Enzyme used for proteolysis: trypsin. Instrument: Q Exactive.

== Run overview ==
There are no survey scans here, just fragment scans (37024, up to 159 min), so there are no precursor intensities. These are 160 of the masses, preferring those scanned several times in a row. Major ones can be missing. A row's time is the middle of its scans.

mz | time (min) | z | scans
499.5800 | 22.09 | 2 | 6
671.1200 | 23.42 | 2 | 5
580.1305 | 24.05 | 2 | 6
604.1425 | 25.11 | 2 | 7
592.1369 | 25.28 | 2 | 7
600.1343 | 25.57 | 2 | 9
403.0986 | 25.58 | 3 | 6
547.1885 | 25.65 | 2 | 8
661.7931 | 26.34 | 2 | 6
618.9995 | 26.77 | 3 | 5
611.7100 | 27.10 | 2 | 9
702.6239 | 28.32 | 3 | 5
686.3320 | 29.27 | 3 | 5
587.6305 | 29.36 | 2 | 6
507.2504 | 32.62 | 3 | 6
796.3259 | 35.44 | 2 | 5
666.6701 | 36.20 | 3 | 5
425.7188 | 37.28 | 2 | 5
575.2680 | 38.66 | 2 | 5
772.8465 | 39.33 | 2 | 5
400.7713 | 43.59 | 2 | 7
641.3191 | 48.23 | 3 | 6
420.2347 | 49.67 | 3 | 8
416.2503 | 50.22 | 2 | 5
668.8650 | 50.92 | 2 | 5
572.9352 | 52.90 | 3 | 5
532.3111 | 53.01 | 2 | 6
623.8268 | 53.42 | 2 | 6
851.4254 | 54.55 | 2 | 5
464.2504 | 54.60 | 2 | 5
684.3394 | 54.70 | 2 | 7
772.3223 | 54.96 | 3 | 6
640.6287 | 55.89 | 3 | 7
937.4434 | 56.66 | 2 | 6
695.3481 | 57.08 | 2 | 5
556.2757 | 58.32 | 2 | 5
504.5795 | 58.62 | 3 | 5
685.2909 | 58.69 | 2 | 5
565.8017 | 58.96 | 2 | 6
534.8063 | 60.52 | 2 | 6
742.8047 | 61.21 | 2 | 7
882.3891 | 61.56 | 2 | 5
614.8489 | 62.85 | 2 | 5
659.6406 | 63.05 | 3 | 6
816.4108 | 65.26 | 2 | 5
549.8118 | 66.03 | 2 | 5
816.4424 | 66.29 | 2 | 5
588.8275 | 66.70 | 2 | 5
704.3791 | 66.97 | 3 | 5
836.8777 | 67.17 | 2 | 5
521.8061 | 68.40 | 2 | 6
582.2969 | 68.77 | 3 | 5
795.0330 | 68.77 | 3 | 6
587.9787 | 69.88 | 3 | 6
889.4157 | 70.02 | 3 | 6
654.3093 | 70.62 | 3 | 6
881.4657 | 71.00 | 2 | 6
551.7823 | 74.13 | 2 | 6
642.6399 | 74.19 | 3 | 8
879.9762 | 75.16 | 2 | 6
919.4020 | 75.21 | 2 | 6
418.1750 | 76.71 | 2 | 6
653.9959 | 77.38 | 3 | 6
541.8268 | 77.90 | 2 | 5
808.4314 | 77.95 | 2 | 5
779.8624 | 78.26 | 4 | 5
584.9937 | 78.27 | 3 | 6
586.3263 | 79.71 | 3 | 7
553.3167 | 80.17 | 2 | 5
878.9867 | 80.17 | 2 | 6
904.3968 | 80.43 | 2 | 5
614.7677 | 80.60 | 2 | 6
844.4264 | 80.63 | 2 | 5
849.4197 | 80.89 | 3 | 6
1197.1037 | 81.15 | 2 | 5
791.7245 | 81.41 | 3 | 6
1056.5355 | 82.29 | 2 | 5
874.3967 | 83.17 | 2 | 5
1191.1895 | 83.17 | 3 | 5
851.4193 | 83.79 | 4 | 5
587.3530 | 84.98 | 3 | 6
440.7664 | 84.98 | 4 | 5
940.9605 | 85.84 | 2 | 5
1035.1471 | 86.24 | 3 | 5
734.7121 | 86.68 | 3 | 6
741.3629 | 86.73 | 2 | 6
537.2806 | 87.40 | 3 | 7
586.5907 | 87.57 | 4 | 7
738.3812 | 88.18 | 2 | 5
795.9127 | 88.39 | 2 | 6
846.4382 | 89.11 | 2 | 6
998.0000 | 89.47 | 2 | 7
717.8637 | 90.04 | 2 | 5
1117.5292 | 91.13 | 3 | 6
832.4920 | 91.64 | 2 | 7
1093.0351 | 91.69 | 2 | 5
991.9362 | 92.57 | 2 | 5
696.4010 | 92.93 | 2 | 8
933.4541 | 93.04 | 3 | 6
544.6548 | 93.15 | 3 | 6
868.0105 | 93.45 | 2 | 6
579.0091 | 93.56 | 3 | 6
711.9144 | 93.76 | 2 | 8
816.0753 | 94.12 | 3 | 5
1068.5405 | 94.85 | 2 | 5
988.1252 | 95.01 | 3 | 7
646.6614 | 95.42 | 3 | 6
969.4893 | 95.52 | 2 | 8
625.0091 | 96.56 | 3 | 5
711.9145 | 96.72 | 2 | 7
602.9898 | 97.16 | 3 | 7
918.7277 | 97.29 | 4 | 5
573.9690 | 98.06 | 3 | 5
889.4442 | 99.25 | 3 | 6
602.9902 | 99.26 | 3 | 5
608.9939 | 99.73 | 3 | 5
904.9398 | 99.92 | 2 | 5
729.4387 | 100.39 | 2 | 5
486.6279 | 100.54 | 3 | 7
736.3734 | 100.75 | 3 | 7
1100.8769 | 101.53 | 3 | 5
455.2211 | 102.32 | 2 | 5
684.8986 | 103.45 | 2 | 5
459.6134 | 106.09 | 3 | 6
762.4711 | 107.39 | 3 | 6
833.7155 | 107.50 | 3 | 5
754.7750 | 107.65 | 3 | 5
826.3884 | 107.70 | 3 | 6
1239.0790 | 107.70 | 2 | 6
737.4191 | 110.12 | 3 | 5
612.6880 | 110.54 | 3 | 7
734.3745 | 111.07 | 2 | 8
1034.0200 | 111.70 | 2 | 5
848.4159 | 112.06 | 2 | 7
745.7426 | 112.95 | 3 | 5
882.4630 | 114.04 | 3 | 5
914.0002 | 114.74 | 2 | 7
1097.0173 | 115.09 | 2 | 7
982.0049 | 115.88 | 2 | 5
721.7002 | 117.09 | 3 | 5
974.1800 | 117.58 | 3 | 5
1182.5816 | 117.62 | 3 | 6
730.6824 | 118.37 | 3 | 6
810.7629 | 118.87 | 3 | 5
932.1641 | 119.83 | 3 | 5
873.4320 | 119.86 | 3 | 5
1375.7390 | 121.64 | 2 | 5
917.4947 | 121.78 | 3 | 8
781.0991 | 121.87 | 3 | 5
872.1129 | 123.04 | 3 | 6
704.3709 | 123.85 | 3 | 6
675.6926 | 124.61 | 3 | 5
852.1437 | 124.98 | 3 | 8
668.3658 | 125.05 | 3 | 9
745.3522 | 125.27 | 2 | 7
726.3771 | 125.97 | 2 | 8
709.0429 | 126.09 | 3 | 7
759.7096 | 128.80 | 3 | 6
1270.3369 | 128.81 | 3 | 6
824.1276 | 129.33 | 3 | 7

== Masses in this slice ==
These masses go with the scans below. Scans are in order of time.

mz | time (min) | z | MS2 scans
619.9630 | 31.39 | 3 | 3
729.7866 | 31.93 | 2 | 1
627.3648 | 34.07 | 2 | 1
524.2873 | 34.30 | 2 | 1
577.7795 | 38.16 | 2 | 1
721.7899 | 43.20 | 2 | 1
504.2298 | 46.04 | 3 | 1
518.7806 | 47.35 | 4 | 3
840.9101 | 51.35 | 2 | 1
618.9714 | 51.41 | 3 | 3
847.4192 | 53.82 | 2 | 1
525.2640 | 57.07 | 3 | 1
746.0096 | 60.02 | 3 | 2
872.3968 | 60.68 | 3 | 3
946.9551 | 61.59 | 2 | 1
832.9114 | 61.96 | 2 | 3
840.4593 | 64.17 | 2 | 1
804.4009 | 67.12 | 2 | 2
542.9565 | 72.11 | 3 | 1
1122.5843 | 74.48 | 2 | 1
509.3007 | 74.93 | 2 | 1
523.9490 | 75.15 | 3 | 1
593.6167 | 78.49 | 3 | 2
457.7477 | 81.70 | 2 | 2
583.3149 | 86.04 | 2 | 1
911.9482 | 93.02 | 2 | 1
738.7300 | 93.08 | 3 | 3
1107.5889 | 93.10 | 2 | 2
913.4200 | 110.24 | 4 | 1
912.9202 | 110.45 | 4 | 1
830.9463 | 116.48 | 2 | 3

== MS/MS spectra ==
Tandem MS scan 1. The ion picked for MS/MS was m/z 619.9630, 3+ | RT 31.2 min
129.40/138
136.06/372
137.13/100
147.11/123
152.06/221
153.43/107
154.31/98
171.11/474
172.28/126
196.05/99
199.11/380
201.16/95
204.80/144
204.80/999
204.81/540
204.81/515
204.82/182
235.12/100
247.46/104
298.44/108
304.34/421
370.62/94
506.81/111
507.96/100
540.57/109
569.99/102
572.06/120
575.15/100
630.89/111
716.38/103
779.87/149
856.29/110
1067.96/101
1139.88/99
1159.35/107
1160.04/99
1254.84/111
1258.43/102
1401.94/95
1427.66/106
Candidate peptides: no peptide assigned

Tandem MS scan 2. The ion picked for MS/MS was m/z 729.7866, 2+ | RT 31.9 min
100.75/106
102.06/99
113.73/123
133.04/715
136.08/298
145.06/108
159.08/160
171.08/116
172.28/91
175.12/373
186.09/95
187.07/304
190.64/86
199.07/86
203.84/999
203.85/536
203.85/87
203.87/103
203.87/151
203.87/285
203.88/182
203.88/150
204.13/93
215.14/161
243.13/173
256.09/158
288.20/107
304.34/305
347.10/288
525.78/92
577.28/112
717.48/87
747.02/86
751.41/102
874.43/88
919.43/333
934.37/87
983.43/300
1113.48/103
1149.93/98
Candidate peptides:
1. DAC[+57.0215]EGTTM[+15.9949]C[+57.0215]EIR [firm, 99%]
Peak annotations: 175.12 = y1; 288.20 = y2; 577.28 = y4; 983.43 = y8; 187.07 = b2; 347.10 = b3; 919.43 = y8-64; 159.08 = a2; 102.06 = imm. E; 133.04 = imm. C(cam)

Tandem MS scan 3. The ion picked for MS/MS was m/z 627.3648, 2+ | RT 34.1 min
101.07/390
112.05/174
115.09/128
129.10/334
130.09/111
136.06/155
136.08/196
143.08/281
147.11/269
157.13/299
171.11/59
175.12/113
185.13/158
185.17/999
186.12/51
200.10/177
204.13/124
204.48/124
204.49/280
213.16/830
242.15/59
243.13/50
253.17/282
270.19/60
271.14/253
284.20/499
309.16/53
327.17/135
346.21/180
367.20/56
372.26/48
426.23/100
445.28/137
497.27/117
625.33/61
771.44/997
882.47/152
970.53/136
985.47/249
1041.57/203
Candidate peptides:
1. IVAAQPTQVAQK [firm, 99%]
Peak annotations: 147.11 = y1; 346.21 = y3; 445.28 = y4; 771.44 = y7; 970.53 = y9; 1041.57 = y10; 213.16 = b2; 284.20 = b3; 129.10 = y1-18; 130.09 = y1-17; 882.47 = y8-17; 185.17 = a2; 115.09 = internal AA-28; 143.08 = internal AA; 171.11 = internal VA; 200.10 = internal AQ; 242.15 = internal VAA; 271.14 = internal AAQ; 309.16 = internal QPT-18; 327.17 = internal QPT; 426.23 = internal PTQV; 497.27 = internal PTQVA; 625.33 = internal PTQVAQ; 101.07 = imm. Q

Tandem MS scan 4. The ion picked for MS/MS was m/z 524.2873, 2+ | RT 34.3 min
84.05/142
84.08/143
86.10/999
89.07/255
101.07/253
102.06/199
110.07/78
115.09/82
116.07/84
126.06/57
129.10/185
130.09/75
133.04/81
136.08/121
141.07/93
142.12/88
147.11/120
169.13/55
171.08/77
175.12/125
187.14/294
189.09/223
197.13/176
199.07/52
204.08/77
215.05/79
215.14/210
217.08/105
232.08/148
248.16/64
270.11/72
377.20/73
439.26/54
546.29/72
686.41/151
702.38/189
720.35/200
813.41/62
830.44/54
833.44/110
Candidate peptides:
1. ITIGQSATEK [good, 90%]
Peak annotations: 147.11 = y1; 377.20 = y3; 720.35 = y7; 833.44 = y8; 215.14 = b2; 129.10 = y1-18; 130.09 = y1-17; 197.13 = b2-18; 187.14 = a2; 84.05 = imm. E-18; 84.08 = imm. K-17; 86.10 = imm. L/I; 101.07 = imm. Q; 102.06 = imm. E

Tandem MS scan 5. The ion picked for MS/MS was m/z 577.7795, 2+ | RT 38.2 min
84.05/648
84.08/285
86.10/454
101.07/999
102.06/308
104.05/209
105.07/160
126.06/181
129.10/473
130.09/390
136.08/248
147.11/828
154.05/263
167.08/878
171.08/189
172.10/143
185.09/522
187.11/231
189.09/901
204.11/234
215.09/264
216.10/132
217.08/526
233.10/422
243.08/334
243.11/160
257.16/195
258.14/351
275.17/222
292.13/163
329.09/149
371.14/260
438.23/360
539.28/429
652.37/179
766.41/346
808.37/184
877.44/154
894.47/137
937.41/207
Candidate peptides:
1. EMQNLTYQK [firm, 99%]
Peak annotations: 147.11 = y1; 275.17 = y2; 438.23 = y3; 539.28 = y4; 652.37 = y5; 766.41 = y6; 894.47 = y7; 129.10 = y1-18; 130.09 = y1-17; 257.16 = y2-18; 258.14 = y2-17; 877.44 = y7-17; 243.08 = b2-18; 371.14 = b3-18; 102.06 = a1; 233.10 = a2; 243.11 = internal QN; 292.13 = internal YQ; 84.05 = imm. E-18; 84.08 = imm. K-17; 86.10 = imm. L/I; 101.07 = imm. Q; 104.05 = imm. M; 136.08 = imm. Y

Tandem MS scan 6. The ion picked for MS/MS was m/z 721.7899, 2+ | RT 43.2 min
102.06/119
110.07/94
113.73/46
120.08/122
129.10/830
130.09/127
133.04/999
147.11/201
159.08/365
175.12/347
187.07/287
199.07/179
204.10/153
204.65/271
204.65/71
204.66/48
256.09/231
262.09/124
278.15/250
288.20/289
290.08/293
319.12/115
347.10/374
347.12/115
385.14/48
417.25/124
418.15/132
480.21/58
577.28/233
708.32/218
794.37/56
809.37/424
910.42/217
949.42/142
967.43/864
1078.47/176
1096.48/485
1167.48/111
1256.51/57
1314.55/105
Relative to scan 2, the neutral mass is about 15.99 Da lighter. The peaks in common include that scan's b2, b3, y1, y2 and y4. Moved by the same mass: scan 2's y8 to 967.43.
Candidate peptides:
1. DAC[+57.0215]EGTTMC[+57.0215]EIR [firm, 99%]
Peak annotations: 175.12 = y1; 288.20 = y2; 417.25 = y3; 577.28 = y4; 708.32 = y5; 809.37 = y6; 910.42 = y7; 967.43 = y8; 1096.48 = y9; 1256.51 = y10; 187.07 = b2; 347.10 = b3; 949.42 = y8-18; 1078.47 = y9-18; 159.08 = a2; 262.09 = internal C[+57.0215]E-28; 290.08 = internal C[+57.0215]E; 102.06 = imm. E; 133.04 = imm. C(cam)
Probably co-isolated: KFDEESVQSDMK, 2+, precursor 721.83. Ions: 147.11 = y1; 278.15 = y2; 480.21 = y4; 794.37 = y7; 1167.48 = y10; 1314.55 = y11

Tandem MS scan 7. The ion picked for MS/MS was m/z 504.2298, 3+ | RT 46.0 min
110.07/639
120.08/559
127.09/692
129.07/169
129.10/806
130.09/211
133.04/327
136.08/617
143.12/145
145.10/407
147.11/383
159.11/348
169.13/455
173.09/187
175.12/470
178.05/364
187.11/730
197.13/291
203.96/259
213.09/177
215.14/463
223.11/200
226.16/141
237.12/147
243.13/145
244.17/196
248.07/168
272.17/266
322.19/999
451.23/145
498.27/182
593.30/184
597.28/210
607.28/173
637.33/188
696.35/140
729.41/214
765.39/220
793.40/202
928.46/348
Candidate peptides:
1. ATC[+57.0215]SYPTHGVDFR [good, 90%]
Peak annotations: 175.12 = y1; 322.19 = y2; 593.30 = y5; 928.46 = y8; 173.09 = b2; 145.10 = a2; 607.28 = internal PTHGVD; 110.07 = imm. H; 120.08 = imm. F; 133.04 = imm. C(cam); 136.08 = imm. Y

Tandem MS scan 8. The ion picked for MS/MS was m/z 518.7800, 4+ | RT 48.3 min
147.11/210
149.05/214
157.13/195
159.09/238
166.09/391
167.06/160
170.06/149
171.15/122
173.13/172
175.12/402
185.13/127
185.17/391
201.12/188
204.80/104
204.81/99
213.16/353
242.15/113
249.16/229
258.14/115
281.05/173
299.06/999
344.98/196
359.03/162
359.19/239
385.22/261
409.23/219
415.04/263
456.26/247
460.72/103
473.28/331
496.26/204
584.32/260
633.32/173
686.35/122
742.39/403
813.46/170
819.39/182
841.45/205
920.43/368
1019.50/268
Candidate peptides:
1. RIDAQTGVLVVTGEHSPHR [firm, 99%]
Peak annotations: 175.12 = y1; 409.23 = y3; 496.26 = y4; 633.32 = y5; 819.39 = y7; 920.43 = y8; 460.72 = y8^2+; 1019.50 = y9; 385.22 = b3; 456.26 = b4; 584.32 = b5; 742.39 = b7; 841.45 = b8; 813.46 = a8; 258.14 = internal TGV

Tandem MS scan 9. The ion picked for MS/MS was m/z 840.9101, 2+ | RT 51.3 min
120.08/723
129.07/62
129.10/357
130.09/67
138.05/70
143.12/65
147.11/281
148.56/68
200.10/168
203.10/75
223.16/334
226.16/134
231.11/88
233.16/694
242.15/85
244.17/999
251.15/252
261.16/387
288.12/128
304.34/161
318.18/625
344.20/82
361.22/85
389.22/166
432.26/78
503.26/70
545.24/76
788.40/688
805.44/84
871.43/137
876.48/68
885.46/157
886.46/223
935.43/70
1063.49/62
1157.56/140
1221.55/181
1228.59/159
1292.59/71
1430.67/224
Candidate peptides:
1. FLGAAGTQM[+15.9949]PTSC[+57.0215]VPK [firm, 99%]
Peak annotations: 147.11 = y1; 244.17 = y2; 503.26 = y4; 788.40 = y7; 935.43 = y8; 1063.49 = y9; 1221.55 = y11; 1292.59 = y12; 261.16 = b2; 318.18 = b3; 389.22 = b4; 129.10 = y1-18; 130.09 = y1-17; 226.16 = y2-18; 871.43 = y8-64; 1157.56 = y11-64; 1228.59 = y12-64; 233.16 = a2; 361.22 = a4; 129.07 = internal GA; 200.10 = internal GAA; 242.15 = internal LGA; 545.24 = internal PTSC[+57.0215]V; 120.08 = imm. F

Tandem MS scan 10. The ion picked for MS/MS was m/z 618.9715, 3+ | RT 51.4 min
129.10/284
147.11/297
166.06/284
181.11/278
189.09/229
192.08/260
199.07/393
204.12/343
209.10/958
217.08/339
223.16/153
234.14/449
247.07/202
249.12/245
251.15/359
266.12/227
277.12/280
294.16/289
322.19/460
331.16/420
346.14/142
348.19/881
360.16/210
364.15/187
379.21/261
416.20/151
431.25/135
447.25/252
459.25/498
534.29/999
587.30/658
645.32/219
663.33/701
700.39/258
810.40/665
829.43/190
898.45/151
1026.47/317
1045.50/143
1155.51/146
Candidate peptides: none found

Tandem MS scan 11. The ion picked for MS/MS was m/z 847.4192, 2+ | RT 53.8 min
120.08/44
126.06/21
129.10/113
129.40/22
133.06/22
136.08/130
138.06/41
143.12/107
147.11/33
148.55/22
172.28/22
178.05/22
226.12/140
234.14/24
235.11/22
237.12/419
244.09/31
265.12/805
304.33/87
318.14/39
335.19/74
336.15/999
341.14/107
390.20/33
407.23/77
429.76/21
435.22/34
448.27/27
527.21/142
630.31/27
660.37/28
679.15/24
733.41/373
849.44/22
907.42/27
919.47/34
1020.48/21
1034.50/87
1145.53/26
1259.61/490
Candidate peptides:
1. TYAVPQDADPTSITSK [firm, 99%]
Peak annotations: 147.11 = y1; 234.14 = y2; 335.19 = y3; 448.27 = y4; 733.41 = y7; 919.47 = y9; 1034.50 = y10; 1259.61 = y12; 630.31 = y12^2+; 265.12 = b2; 336.15 = b3; 435.22 = b4; 129.10 = y1-18; 1145.53 = y11-17; 318.14 = b3-18; 237.12 = a2; 407.23 = a4; 226.12 = internal PQ; 235.11 = internal YA; 244.09 = internal QD; 341.14 = internal PQD; 527.21 = internal PQDAD; 136.08 = imm. Y

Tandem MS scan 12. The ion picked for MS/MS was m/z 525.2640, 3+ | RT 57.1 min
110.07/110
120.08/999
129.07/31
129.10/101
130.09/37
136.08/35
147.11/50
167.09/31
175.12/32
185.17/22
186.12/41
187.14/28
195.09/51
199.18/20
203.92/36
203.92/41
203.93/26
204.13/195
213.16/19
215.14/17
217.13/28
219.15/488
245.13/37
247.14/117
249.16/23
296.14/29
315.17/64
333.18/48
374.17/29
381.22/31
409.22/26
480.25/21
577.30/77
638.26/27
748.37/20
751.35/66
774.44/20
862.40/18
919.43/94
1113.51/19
Candidate peptides:
1. FVITGHGNGNPFEGK [firm, 99%]
Peak annotations: 147.11 = y1; 204.13 = y2; 333.18 = y3; 167.09 = y3^2+; 480.25 = y4; 577.30 = y5; 748.37 = y7; 862.40 = y8; 919.43 = y9; 1113.51 = y11; 247.14 = b2; 129.10 = y1-18; 130.09 = y1-17; 186.12 = y2-18; 315.17 = y3-18; 219.15 = a2; 185.17 = internal VI-28; 187.14 = internal IT-28; 195.09 = internal GH; 213.16 = internal VI; 215.14 = internal IT; 217.13 = internal PF-28; 245.13 = internal PF; 296.14 = internal TGH; 374.17 = internal PFE; 409.22 = internal ITGH; 110.07 = imm. H; 120.08 = imm. F

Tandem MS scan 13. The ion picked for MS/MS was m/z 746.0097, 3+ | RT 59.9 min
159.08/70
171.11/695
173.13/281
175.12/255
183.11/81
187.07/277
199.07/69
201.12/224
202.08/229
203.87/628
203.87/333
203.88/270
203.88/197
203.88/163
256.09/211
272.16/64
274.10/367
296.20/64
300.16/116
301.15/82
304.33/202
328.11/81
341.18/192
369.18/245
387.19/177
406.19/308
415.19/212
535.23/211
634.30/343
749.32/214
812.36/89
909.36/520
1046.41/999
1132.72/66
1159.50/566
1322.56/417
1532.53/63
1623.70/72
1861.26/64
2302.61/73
Candidate peptides:
1. IGESLNSNVYLHC[+57.0215]DVEAC[+57.0215]R [firm, 99%]
Peak annotations: 175.12 = y1; 406.19 = y3; 535.23 = y4; 634.30 = y5; 749.32 = y6; 909.36 = y7; 1046.41 = y8; 1159.50 = y9; 1322.56 = y10; 171.11 = b2; 300.16 = b3; 387.19 = b4; 369.18 = b4-18; 272.16 = a3; 159.08 = internal GE-28; 173.13 = internal SL-28; 183.11 = internal SL-18; 187.07 = internal GE; 201.12 = internal SL; 202.08 = internal NS; 256.09 = internal GES-18; 274.10 = internal GES; 301.15 = internal SNV; 415.19 = internal NSNV

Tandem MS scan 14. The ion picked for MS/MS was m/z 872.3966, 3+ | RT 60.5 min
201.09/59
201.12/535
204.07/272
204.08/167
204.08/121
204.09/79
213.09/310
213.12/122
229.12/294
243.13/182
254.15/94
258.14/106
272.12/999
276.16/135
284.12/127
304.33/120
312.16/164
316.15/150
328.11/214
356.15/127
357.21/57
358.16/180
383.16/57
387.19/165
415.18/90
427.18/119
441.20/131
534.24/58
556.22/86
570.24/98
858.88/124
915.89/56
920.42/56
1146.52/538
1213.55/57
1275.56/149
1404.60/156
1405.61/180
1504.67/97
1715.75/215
Candidate peptides:
1. GVDLEATVDPDVEEPEEKEEEEK [good, 90%]
Peak annotations: 276.16 = y2; 534.24 = y4; 920.42 = y7; 1146.52 = y9; 1275.56 = y10; 1404.60 = y11; 1715.75 = y14; 915.89 = y15^2+; 272.12 = b3; 258.14 = y2-18; 387.19 = y3-18; 312.16 = internal VDP; 316.15 = internal TVD; 328.11 = internal DPD; 356.15 = internal EEP; 358.16 = internal DLE; 427.18 = internal VDPD; 441.20 = internal PDVE; 570.24 = internal PDVEE; 1405.61 = y11 M+1

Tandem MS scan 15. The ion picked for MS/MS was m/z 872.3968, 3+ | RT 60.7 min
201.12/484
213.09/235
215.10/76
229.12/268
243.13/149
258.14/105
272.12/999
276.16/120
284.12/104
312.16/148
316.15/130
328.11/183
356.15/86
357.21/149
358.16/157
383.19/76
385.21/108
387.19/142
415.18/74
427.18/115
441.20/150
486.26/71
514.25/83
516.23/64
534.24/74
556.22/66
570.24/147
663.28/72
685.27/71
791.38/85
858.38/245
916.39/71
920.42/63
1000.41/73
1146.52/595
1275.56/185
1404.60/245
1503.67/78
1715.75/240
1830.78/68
Same precursor as scan 14 and at about the same time. Recurring here: that scan's b3, y2, y4, y7, y9, y10, y11 and y14.
Candidate peptides:
1. GVDLEATVDPDVEEPEEKEEEEK [firm, 99%]
Peak annotations: 276.16 = y2; 534.24 = y4; 663.28 = y5; 791.38 = y6; 920.42 = y7; 1146.52 = y9; 1275.56 = y10; 1404.60 = y11; 1503.67 = y12; 1715.75 = y14; 858.38 = y14^2+; 1830.78 = y15; 272.12 = b3; 385.21 = b4; 514.25 = b5; 258.14 = y2-18; 387.19 = y3-18; 516.23 = y4-18; 357.21 = a4; 486.26 = a5; 201.12 = internal TV; 213.09 = internal DP; 215.10 = internal VD; 229.12 = internal DL; 243.13 = internal LE; 312.16 = internal VDP; 316.15 = internal TVD; 328.11 = internal DPD; 356.15 = internal EEP; 358.16 = internal DLE; 427.18 = internal VDPD; 441.20 = internal PDVE; 570.24 = internal PDVEE

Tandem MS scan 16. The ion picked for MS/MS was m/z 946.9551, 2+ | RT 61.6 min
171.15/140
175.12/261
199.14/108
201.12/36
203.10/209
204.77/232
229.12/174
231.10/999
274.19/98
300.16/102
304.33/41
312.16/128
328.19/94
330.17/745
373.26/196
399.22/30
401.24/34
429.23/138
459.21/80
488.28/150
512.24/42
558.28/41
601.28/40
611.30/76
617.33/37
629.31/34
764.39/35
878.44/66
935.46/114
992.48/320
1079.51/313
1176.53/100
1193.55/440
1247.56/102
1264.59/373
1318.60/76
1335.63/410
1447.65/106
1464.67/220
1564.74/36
Candidate peptides:
1. TEVVEAANSGGNFEDVVR [firm, 99%]
Peak annotations: 175.12 = y1; 274.19 = y2; 373.26 = y3; 488.28 = y4; 617.33 = y5; 764.39 = y6; 878.44 = y7; 935.46 = y8; 992.48 = y9; 1079.51 = y10; 1193.55 = y11; 1264.59 = y12; 1335.63 = y13; 1464.67 = y14; 231.10 = b2; 330.17 = b3; 429.23 = b4; 558.28 = b5; 629.31 = b6; 1176.53 = y11-17; 1247.56 = y12-17; 1318.60 = y13-17; 1447.65 = y14-17; 312.16 = b3-18; 611.30 = b6-18; 203.10 = a2; 401.24 = a4; 171.15 = internal VV-28; 199.14 = internal VV; 201.12 = internal EV-28; 229.12 = internal EV; 300.16 = internal VEA; 328.19 = internal EVV; 399.22 = internal VVEA

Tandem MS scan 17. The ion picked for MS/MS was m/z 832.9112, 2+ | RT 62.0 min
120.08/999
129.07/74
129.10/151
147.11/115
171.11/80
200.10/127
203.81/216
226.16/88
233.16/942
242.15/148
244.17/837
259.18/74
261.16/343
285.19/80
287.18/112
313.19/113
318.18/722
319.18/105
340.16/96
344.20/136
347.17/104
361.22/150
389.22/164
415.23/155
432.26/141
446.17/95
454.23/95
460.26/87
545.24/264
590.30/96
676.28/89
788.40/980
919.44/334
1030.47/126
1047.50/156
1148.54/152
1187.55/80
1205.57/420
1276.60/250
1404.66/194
Compared with scan 9, this peptide measures about 16.00 Da lighter. Shared peaks include scan 9's b2, b3, b4, y1, y2 and y7. Moved by the same mass: scan 9's y8 to 919.44, y9 to 1047.50, y11 to 1205.57, y12 to 1276.60.
Candidate peptides:
1. FLGAAGTQMPTSC[+57.0215]VPK [firm, 99%]
Peak annotations: 147.11 = y1; 244.17 = y2; 590.30 = y5; 788.40 = y7; 919.44 = y8; 1047.50 = y9; 1148.54 = y10; 1205.57 = y11; 1276.60 = y12; 1404.66 = y14; 261.16 = b2; 318.18 = b3; 389.22 = b4; 460.26 = b5; 129.10 = y1-18; 226.16 = y2-18; 1030.47 = y9-17; 1187.55 = y11-18; 233.16 = a2; 361.22 = a4; 432.26 = a5; 129.07 = internal GA; 171.11 = internal LG; 200.10 = internal GAA; 242.15 = internal LGA; 313.19 = internal LGAA; 446.17 = internal PTSC[+57.0215]; 545.24 = internal PTSC[+57.0215]V; 120.08 = imm. F

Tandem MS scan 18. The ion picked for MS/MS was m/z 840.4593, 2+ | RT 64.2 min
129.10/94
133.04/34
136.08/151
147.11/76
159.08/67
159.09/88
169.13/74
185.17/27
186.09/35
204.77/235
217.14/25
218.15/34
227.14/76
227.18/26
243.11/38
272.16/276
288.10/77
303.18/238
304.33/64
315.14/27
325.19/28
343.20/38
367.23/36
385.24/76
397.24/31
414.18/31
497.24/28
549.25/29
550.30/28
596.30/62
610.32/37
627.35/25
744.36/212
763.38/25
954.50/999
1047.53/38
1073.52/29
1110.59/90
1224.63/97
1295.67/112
Candidate peptides:
1. SALIANGVPLPQTDQR [firm, 99%]
Peak annotations: 303.18 = y2; 744.36 = y6; 954.50 = y8; 1110.59 = y10; 1224.63 = y11; 1295.67 = y12; 159.08 = b2; 272.16 = b3; 385.24 = b4; 627.35 = b7; 367.23 = b4-18; 610.32 = b7-17; 186.09 = internal AN; 227.18 = internal LI; 243.11 = internal ANG

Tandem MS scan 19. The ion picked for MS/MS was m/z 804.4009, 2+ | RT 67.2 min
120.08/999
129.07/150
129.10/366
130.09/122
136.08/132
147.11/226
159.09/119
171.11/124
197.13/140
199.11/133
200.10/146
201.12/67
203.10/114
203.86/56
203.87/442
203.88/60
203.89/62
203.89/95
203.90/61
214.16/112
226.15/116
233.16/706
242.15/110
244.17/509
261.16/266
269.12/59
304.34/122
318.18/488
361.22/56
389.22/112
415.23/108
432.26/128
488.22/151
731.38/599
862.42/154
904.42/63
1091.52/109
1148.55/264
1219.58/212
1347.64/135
Compared with scan 17, this peptide measures about 57.02 Da lighter. The peaks in common include that scan's b2, b3, b4, y1 and y2. Shifted by that mass: that scan's y7 to 731.38, y8 to 862.42, y10 to 1091.52, y11 to 1148.55, y12 to 1219.58.
Candidate peptides:
1. FLGAAGTQMPTSCVPK [firm, 99%]
Peak annotations: 147.11 = y1; 244.17 = y2; 731.38 = y7; 862.42 = y8; 1091.52 = y10; 1148.55 = y11; 1219.58 = y12; 1347.64 = y14; 261.16 = b2; 318.18 = b3; 389.22 = b4; 129.10 = y1-18; 130.09 = y1-17; 226.15 = y2-18; 233.16 = a2; 361.22 = a4; 129.07 = internal GA; 171.11 = internal LG; 197.13 = internal VP; 199.11 = internal PT; 200.10 = internal GAA; 242.15 = internal LGA; 488.22 = internal PTSCV; 120.08 = imm. F

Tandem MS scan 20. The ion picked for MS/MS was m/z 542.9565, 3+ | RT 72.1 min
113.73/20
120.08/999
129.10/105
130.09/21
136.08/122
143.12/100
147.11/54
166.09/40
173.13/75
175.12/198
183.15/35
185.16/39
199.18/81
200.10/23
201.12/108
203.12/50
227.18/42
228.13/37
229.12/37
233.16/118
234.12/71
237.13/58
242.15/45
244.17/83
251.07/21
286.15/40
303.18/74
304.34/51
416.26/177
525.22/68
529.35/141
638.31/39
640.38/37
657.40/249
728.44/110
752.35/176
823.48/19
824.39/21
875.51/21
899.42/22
Candidate peptides:
1. VHAC[+57.0215]GLNFAQIIQR [firm, 99%]
Peak annotations: 175.12 = y1; 303.18 = y2; 416.26 = y3; 529.35 = y4; 657.40 = y5; 728.44 = y6; 875.51 = y7; 237.13 = b2; 525.22 = b5; 638.31 = b6; 752.35 = b7; 899.42 = b8; 286.15 = y2-17; 640.38 = y5-17; 199.18 = internal II-28; 200.10 = internal AQ; 227.18 = internal II; 228.13 = internal LN; 242.15 = internal QI; 120.08 = imm. F

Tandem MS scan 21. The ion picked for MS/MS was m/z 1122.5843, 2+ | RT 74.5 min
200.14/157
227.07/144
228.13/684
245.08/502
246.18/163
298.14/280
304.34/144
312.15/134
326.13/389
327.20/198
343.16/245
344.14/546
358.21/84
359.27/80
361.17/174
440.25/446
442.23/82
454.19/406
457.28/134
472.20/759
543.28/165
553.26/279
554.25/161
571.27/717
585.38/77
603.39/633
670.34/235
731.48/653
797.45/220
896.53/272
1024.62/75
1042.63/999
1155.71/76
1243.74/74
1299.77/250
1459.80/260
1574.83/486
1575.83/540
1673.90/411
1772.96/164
Candidate peptides:
1. EDVQVVDC[+57.0215]GSLPVDKPFLVK [firm, 99%]
Peak annotations: 246.18 = y2; 359.27 = y3; 603.39 = y5; 731.48 = y6; 1042.63 = y9; 1155.71 = y10; 1299.77 = y12; 1459.80 = y13; 1574.83 = y14; 1673.90 = y15; 1772.96 = y16; 245.08 = b2; 344.14 = b3; 472.20 = b4; 571.27 = b5; 670.34 = b6; 1024.62 = y9-18; 227.07 = b2-18; 326.13 = b3-18; 454.19 = b4-18; 553.26 = b5-18; 554.25 = b5-17; 543.28 = a5; 200.14 = internal VQ-28; 228.13 = internal VQ; 312.15 = internal PVD; 327.20 = internal VQV; 343.16 = internal DVQ; 358.21 = internal PFL; 440.25 = internal PVDK; 442.23 = internal DVQV; 457.28 = internal PFLV; 1575.83 = y14 M+1

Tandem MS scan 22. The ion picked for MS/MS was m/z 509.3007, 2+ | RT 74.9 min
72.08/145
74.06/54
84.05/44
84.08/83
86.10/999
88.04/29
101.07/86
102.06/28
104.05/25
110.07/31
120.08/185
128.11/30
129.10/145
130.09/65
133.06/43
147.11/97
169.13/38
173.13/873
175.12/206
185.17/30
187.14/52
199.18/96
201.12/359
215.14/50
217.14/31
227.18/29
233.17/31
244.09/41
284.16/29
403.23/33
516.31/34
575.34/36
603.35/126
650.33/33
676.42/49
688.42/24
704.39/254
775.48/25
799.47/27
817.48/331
Candidate peptides:
1. TVLTSILDR [firm, 99%]
Peak annotations: 175.12 = y1; 403.23 = y3; 516.31 = y4; 603.35 = y5; 704.39 = y6; 817.48 = y7; 201.12 = b2; 799.47 = y7-18; 74.06 = a1; 173.13 = a2; 187.14 = internal LT-28; 199.18 = internal IL-28; 215.14 = internal LT; 227.18 = internal IL; 72.08 = imm. V; 86.10 = imm. L/I; 88.04 = imm. D

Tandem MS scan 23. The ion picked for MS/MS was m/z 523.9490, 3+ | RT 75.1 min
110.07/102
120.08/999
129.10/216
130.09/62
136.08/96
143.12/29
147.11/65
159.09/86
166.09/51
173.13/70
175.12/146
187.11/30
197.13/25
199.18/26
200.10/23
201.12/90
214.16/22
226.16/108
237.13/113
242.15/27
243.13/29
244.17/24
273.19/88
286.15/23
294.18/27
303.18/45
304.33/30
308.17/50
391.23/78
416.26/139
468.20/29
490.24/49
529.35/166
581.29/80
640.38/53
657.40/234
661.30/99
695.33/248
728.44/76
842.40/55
Relative to scan 20, the neutral mass is about 57.02 Da lighter. The peaks in common include scan 20's b2, y1, y2, y3, y4, y5 and y6. Moved by the same mass: scan 20's b5 to 468.20, b6 to 581.29, b7 to 695.33, b8 to 842.40.
Candidate peptides:
1. VHACGLNFAQIIQR [firm, 99%]
Peak annotations: 175.12 = y1; 303.18 = y2; 416.26 = y3; 529.35 = y4; 657.40 = y5; 728.44 = y6; 237.13 = b2; 308.17 = b3; 468.20 = b5; 581.29 = b6; 695.33 = b7; 842.40 = b8; 286.15 = y2-17; 640.38 = y5-17; 200.10 = internal AQ; 214.16 = internal QI-28; 242.15 = internal QI; 110.07 = imm. H; 120.08 = imm. F

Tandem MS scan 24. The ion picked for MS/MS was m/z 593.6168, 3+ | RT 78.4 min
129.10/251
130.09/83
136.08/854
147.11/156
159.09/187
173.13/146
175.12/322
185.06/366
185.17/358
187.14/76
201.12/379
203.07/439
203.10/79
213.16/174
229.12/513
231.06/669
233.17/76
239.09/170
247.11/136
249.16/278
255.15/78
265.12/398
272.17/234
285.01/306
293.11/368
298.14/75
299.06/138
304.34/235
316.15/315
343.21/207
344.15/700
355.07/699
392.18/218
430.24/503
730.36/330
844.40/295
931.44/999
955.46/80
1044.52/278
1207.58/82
Candidate peptides:
1. DDLVEYISNHYSAPR [firm, 99%]
Peak annotations: 175.12 = y1; 272.17 = y2; 343.21 = y3; 430.24 = y4; 730.36 = y6; 844.40 = y7; 931.44 = y8; 1044.52 = y9; 1207.58 = y10; 231.06 = b2; 344.15 = b3; 255.15 = y2-17; 203.07 = a2; 316.15 = a3; 173.13 = internal IS-28; 185.17 = internal LV-28; 201.12 = internal IS; 213.16 = internal LV; 229.12 = internal DL; 265.12 = internal EY-28; 293.11 = internal EY; 392.18 = internal VEY; 136.08 = imm. Y

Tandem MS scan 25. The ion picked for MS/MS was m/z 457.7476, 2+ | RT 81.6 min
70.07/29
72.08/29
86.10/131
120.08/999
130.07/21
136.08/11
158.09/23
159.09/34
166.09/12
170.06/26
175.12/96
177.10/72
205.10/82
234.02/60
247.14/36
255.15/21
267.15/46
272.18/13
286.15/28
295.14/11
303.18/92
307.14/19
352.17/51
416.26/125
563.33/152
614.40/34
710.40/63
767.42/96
Candidate peptides:
1. GFFFQIR [tentative, 55%]
2. GFFFIQR [speculative, 10%]
The order of two neighbouring residues is in doubt.
Peak annotations (first sequence): 175.12 = y1; 416.26 = y3; 563.33 = y4; 710.40 = y5; 205.10 = b2; 352.17 = b3; 158.09 = y1-17; 177.10 = a2; 267.15 = internal FF-28; 295.14 = internal FF; 86.10 = imm. L/I; 120.08 = imm. F

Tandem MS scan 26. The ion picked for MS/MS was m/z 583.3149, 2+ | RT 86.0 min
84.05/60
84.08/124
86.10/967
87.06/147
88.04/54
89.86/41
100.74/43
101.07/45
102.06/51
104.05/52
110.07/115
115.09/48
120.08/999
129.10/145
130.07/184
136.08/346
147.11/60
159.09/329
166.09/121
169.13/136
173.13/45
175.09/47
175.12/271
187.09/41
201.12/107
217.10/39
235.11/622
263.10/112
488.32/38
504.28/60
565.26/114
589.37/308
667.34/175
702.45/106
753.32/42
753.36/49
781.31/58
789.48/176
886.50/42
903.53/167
Candidate peptides:
1. DFNSLTSILR [firm, 99%]
Peak annotations: 175.12 = y1; 488.32 = y4; 589.37 = y5; 702.45 = y6; 789.48 = y7; 903.53 = y8; 263.10 = b2; 886.50 = y8-17; 88.04 = a1; 235.11 = a2; 173.13 = internal SL-28; 201.12 = internal SL; 86.10 = imm. L/I; 87.06 = imm. N; 120.08 = imm. F

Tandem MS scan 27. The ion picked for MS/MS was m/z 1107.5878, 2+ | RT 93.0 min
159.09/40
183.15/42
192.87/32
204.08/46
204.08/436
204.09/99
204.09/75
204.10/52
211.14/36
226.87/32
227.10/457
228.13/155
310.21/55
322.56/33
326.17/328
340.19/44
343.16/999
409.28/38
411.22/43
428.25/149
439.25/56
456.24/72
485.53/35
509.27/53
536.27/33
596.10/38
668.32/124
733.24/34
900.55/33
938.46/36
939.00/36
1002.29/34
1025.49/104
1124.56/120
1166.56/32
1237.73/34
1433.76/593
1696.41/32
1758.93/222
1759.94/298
Candidate peptides:
1. INDIPEVPLVVSNSVESFQK [good, 90%]
Peak annotations: 509.27 = y4; 938.46 = y8; 1025.49 = y9; 1124.56 = y10; 1433.76 = y13; 1758.93 = y16; 228.13 = b2; 343.16 = b3; 456.24 = b4; 536.27 = b5-17; 428.25 = a4; 183.15 = internal IP-28; 211.14 = internal IP; 227.10 = internal PE; 310.21 = internal VPL; 326.17 = internal DIP; 340.19 = internal IPE; 409.28 = internal VPLV; 439.25 = internal IPEV; 1759.94 = y16 M+1

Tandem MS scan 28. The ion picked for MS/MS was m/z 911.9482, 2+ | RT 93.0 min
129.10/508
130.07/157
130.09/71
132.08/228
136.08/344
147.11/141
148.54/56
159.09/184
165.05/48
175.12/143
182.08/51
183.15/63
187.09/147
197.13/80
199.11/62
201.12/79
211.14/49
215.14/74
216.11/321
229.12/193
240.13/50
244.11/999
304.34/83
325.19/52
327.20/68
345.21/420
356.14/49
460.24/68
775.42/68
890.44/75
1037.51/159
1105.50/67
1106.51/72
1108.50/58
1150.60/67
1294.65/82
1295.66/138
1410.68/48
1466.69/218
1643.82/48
Candidate peptides:
1. GWLGDGSLFDTTIDPTK [firm, 99%]
Peak annotations: 147.11 = y1; 345.21 = y3; 460.24 = y4; 775.42 = y7; 890.44 = y8; 1037.51 = y9; 1150.60 = y10; 1294.65 = y12; 1466.69 = y14; 244.11 = b2; 129.10 = y1-18; 130.09 = y1-17; 327.20 = y3-18; 216.11 = a2; 197.13 = internal TI-18; 199.11 = internal PT; 201.12 = internal SL; 215.14 = internal TI; 229.12 = internal ID; 159.09 = imm. W

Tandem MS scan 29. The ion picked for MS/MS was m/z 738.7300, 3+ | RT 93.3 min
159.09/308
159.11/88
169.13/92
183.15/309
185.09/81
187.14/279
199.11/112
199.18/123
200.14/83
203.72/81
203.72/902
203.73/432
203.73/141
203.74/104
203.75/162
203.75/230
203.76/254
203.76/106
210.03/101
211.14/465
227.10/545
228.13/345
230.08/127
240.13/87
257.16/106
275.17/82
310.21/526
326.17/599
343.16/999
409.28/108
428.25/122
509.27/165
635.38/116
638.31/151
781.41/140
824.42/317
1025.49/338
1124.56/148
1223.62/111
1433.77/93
The same neutral mass as scan 27, in a different charge state and at about the same time. The peaks in common include that scan's b2, b3, y4, y9, y10 and y13.
Candidate peptides:
1. INDIPEVPLVVSNSVESFQK [firm, 99%]
Peak annotations: 275.17 = y2; 509.27 = y4; 638.31 = y5; 824.42 = y7; 1025.49 = y9; 1124.56 = y10; 1223.62 = y11; 1433.77 = y13; 228.13 = b2; 343.16 = b3; 781.41 = b7; 257.16 = y2-18; 200.14 = a2; 310.21 = internal VPL; 326.17 = internal DIP; 409.28 = internal VPLV; 635.38 = internal PEVPLV

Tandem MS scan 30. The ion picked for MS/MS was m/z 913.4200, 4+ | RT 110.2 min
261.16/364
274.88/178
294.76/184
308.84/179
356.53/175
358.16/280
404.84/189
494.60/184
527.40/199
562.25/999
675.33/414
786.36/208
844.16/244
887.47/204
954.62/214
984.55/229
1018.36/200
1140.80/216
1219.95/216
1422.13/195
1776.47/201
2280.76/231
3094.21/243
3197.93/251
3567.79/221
Candidate peptides:
1. DEIISMFHPEESPHMFDVVSEEFLQLGDENK as its M+2 isotope [tentative, 60%]
Peak annotations: 261.16 = y2; 562.25 = y5; 675.33 = y6; 358.16 = b3; 786.36 = y7-17

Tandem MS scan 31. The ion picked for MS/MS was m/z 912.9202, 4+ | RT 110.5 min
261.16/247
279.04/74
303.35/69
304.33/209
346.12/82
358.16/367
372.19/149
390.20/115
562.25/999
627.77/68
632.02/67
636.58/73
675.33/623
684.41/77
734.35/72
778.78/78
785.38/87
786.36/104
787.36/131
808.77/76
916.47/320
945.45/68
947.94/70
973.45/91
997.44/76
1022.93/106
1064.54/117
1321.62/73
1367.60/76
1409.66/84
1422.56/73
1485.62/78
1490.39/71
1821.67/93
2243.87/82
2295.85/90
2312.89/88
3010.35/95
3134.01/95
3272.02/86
Candidate peptides:
1. DEIISMFHPEESPHMFDVVSEEFLQLGDENK [good, 90%]
Peak annotations: 261.16 = y2; 390.20 = y3; 562.25 = y5; 675.33 = y6; 916.47 = y8; 1321.62 = y11; 358.16 = b3; 973.45 = b8; 372.19 = y3-18; 785.38 = y7-18; 786.36 = y7-17; 945.45 = a8; 346.12 = internal EES

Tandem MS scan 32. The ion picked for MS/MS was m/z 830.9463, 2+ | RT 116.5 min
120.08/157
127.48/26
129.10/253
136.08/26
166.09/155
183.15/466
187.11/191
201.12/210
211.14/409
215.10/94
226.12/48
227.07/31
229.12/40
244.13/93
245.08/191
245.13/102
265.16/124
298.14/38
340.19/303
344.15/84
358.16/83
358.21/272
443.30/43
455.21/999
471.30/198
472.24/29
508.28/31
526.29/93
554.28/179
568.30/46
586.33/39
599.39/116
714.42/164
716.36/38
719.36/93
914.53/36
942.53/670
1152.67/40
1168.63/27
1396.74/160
Candidate peptides:
1. DLDKPFLLPIEDVF [firm, 99%]
Peak annotations: 166.09 = y1; 265.16 = y2; 719.36 = y6; 229.12 = b2; 344.15 = b3; 472.24 = b4; 716.36 = b6; 942.53 = b8; 1152.67 = b10; 1396.74 = b12; 455.21 = b4-17; 201.12 = a2; 914.53 = a8; 183.15 = internal LP-28; 187.11 = internal DV-28; 211.14 = internal LP; 215.10 = internal DV; 227.07 = internal ED-18; 244.13 = internal DK; 245.08 = internal ED; 245.13 = internal PF; 340.19 = internal PIE; 358.16 = internal IED; 358.21 = internal PFL; 471.30 = internal PFLL; 554.28 = internal PIEDV; 120.08 = imm. F

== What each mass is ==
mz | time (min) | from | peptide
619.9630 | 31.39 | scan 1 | unassigned
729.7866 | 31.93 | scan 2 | DAC[+57.0215]EGTTM[+15.9949]C[+57.0215]EIR
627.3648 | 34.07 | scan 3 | IVAAQPTQVAQK
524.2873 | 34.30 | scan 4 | ITIGQSATEK
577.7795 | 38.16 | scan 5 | EMQNLTYQK
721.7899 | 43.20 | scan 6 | DAC[+57.0215]EGTTMC[+57.0215]EIR
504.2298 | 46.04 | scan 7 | ATC[+57.0215]SYPTHGVDFR
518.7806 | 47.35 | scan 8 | RIDAQTGVLVVTGEHSPHR
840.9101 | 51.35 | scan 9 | FLGAAGTQM[+15.9949]PTSC[+57.0215]VPK
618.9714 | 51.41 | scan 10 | unassigned
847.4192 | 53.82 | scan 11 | TYAVPQDADPTSITSK
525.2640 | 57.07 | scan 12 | FVITGHGNGNPFEGK
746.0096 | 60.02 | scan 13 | IGESLNSNVYLHC[+57.0215]DVEAC[+57.0215]R
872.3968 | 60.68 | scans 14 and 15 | GVDLEATVDPDVEEPEEKEEEEK
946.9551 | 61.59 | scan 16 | TEVVEAANSGGNFEDVVR
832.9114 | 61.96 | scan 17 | FLGAAGTQMPTSC[+57.0215]VPK
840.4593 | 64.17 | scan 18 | SALIANGVPLPQTDQR
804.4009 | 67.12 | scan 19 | FLGAAGTQMPTSCVPK
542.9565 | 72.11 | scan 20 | VHAC[+57.0215]GLNFAQIIQR
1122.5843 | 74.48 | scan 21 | EDVQVVDC[+57.0215]GSLPVDKPFLVK
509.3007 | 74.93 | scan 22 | TVLTSILDR
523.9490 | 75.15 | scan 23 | VHACGLNFAQIIQR
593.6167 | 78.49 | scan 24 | DDLVEYISNHYSAPR
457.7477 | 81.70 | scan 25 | GFFFQIR (uncertain)
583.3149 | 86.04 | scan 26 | DFNSLTSILR
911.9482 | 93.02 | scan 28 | GWLGDGSLFDTTIDPTK
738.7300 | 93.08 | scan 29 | INDIPEVPLVVSNSVESFQK
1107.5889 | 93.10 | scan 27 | INDIPEVPLVVSNSVESFQK
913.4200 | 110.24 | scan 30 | DEIISMFHPEESPHMFDVVSEEFLQLGDENK as its M+2 isotope (uncertain)
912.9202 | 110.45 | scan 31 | DEIISMFHPEESPHMFDVVSEEFLQLGDENK
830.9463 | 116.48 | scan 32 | DLDKPFLLPIEDVF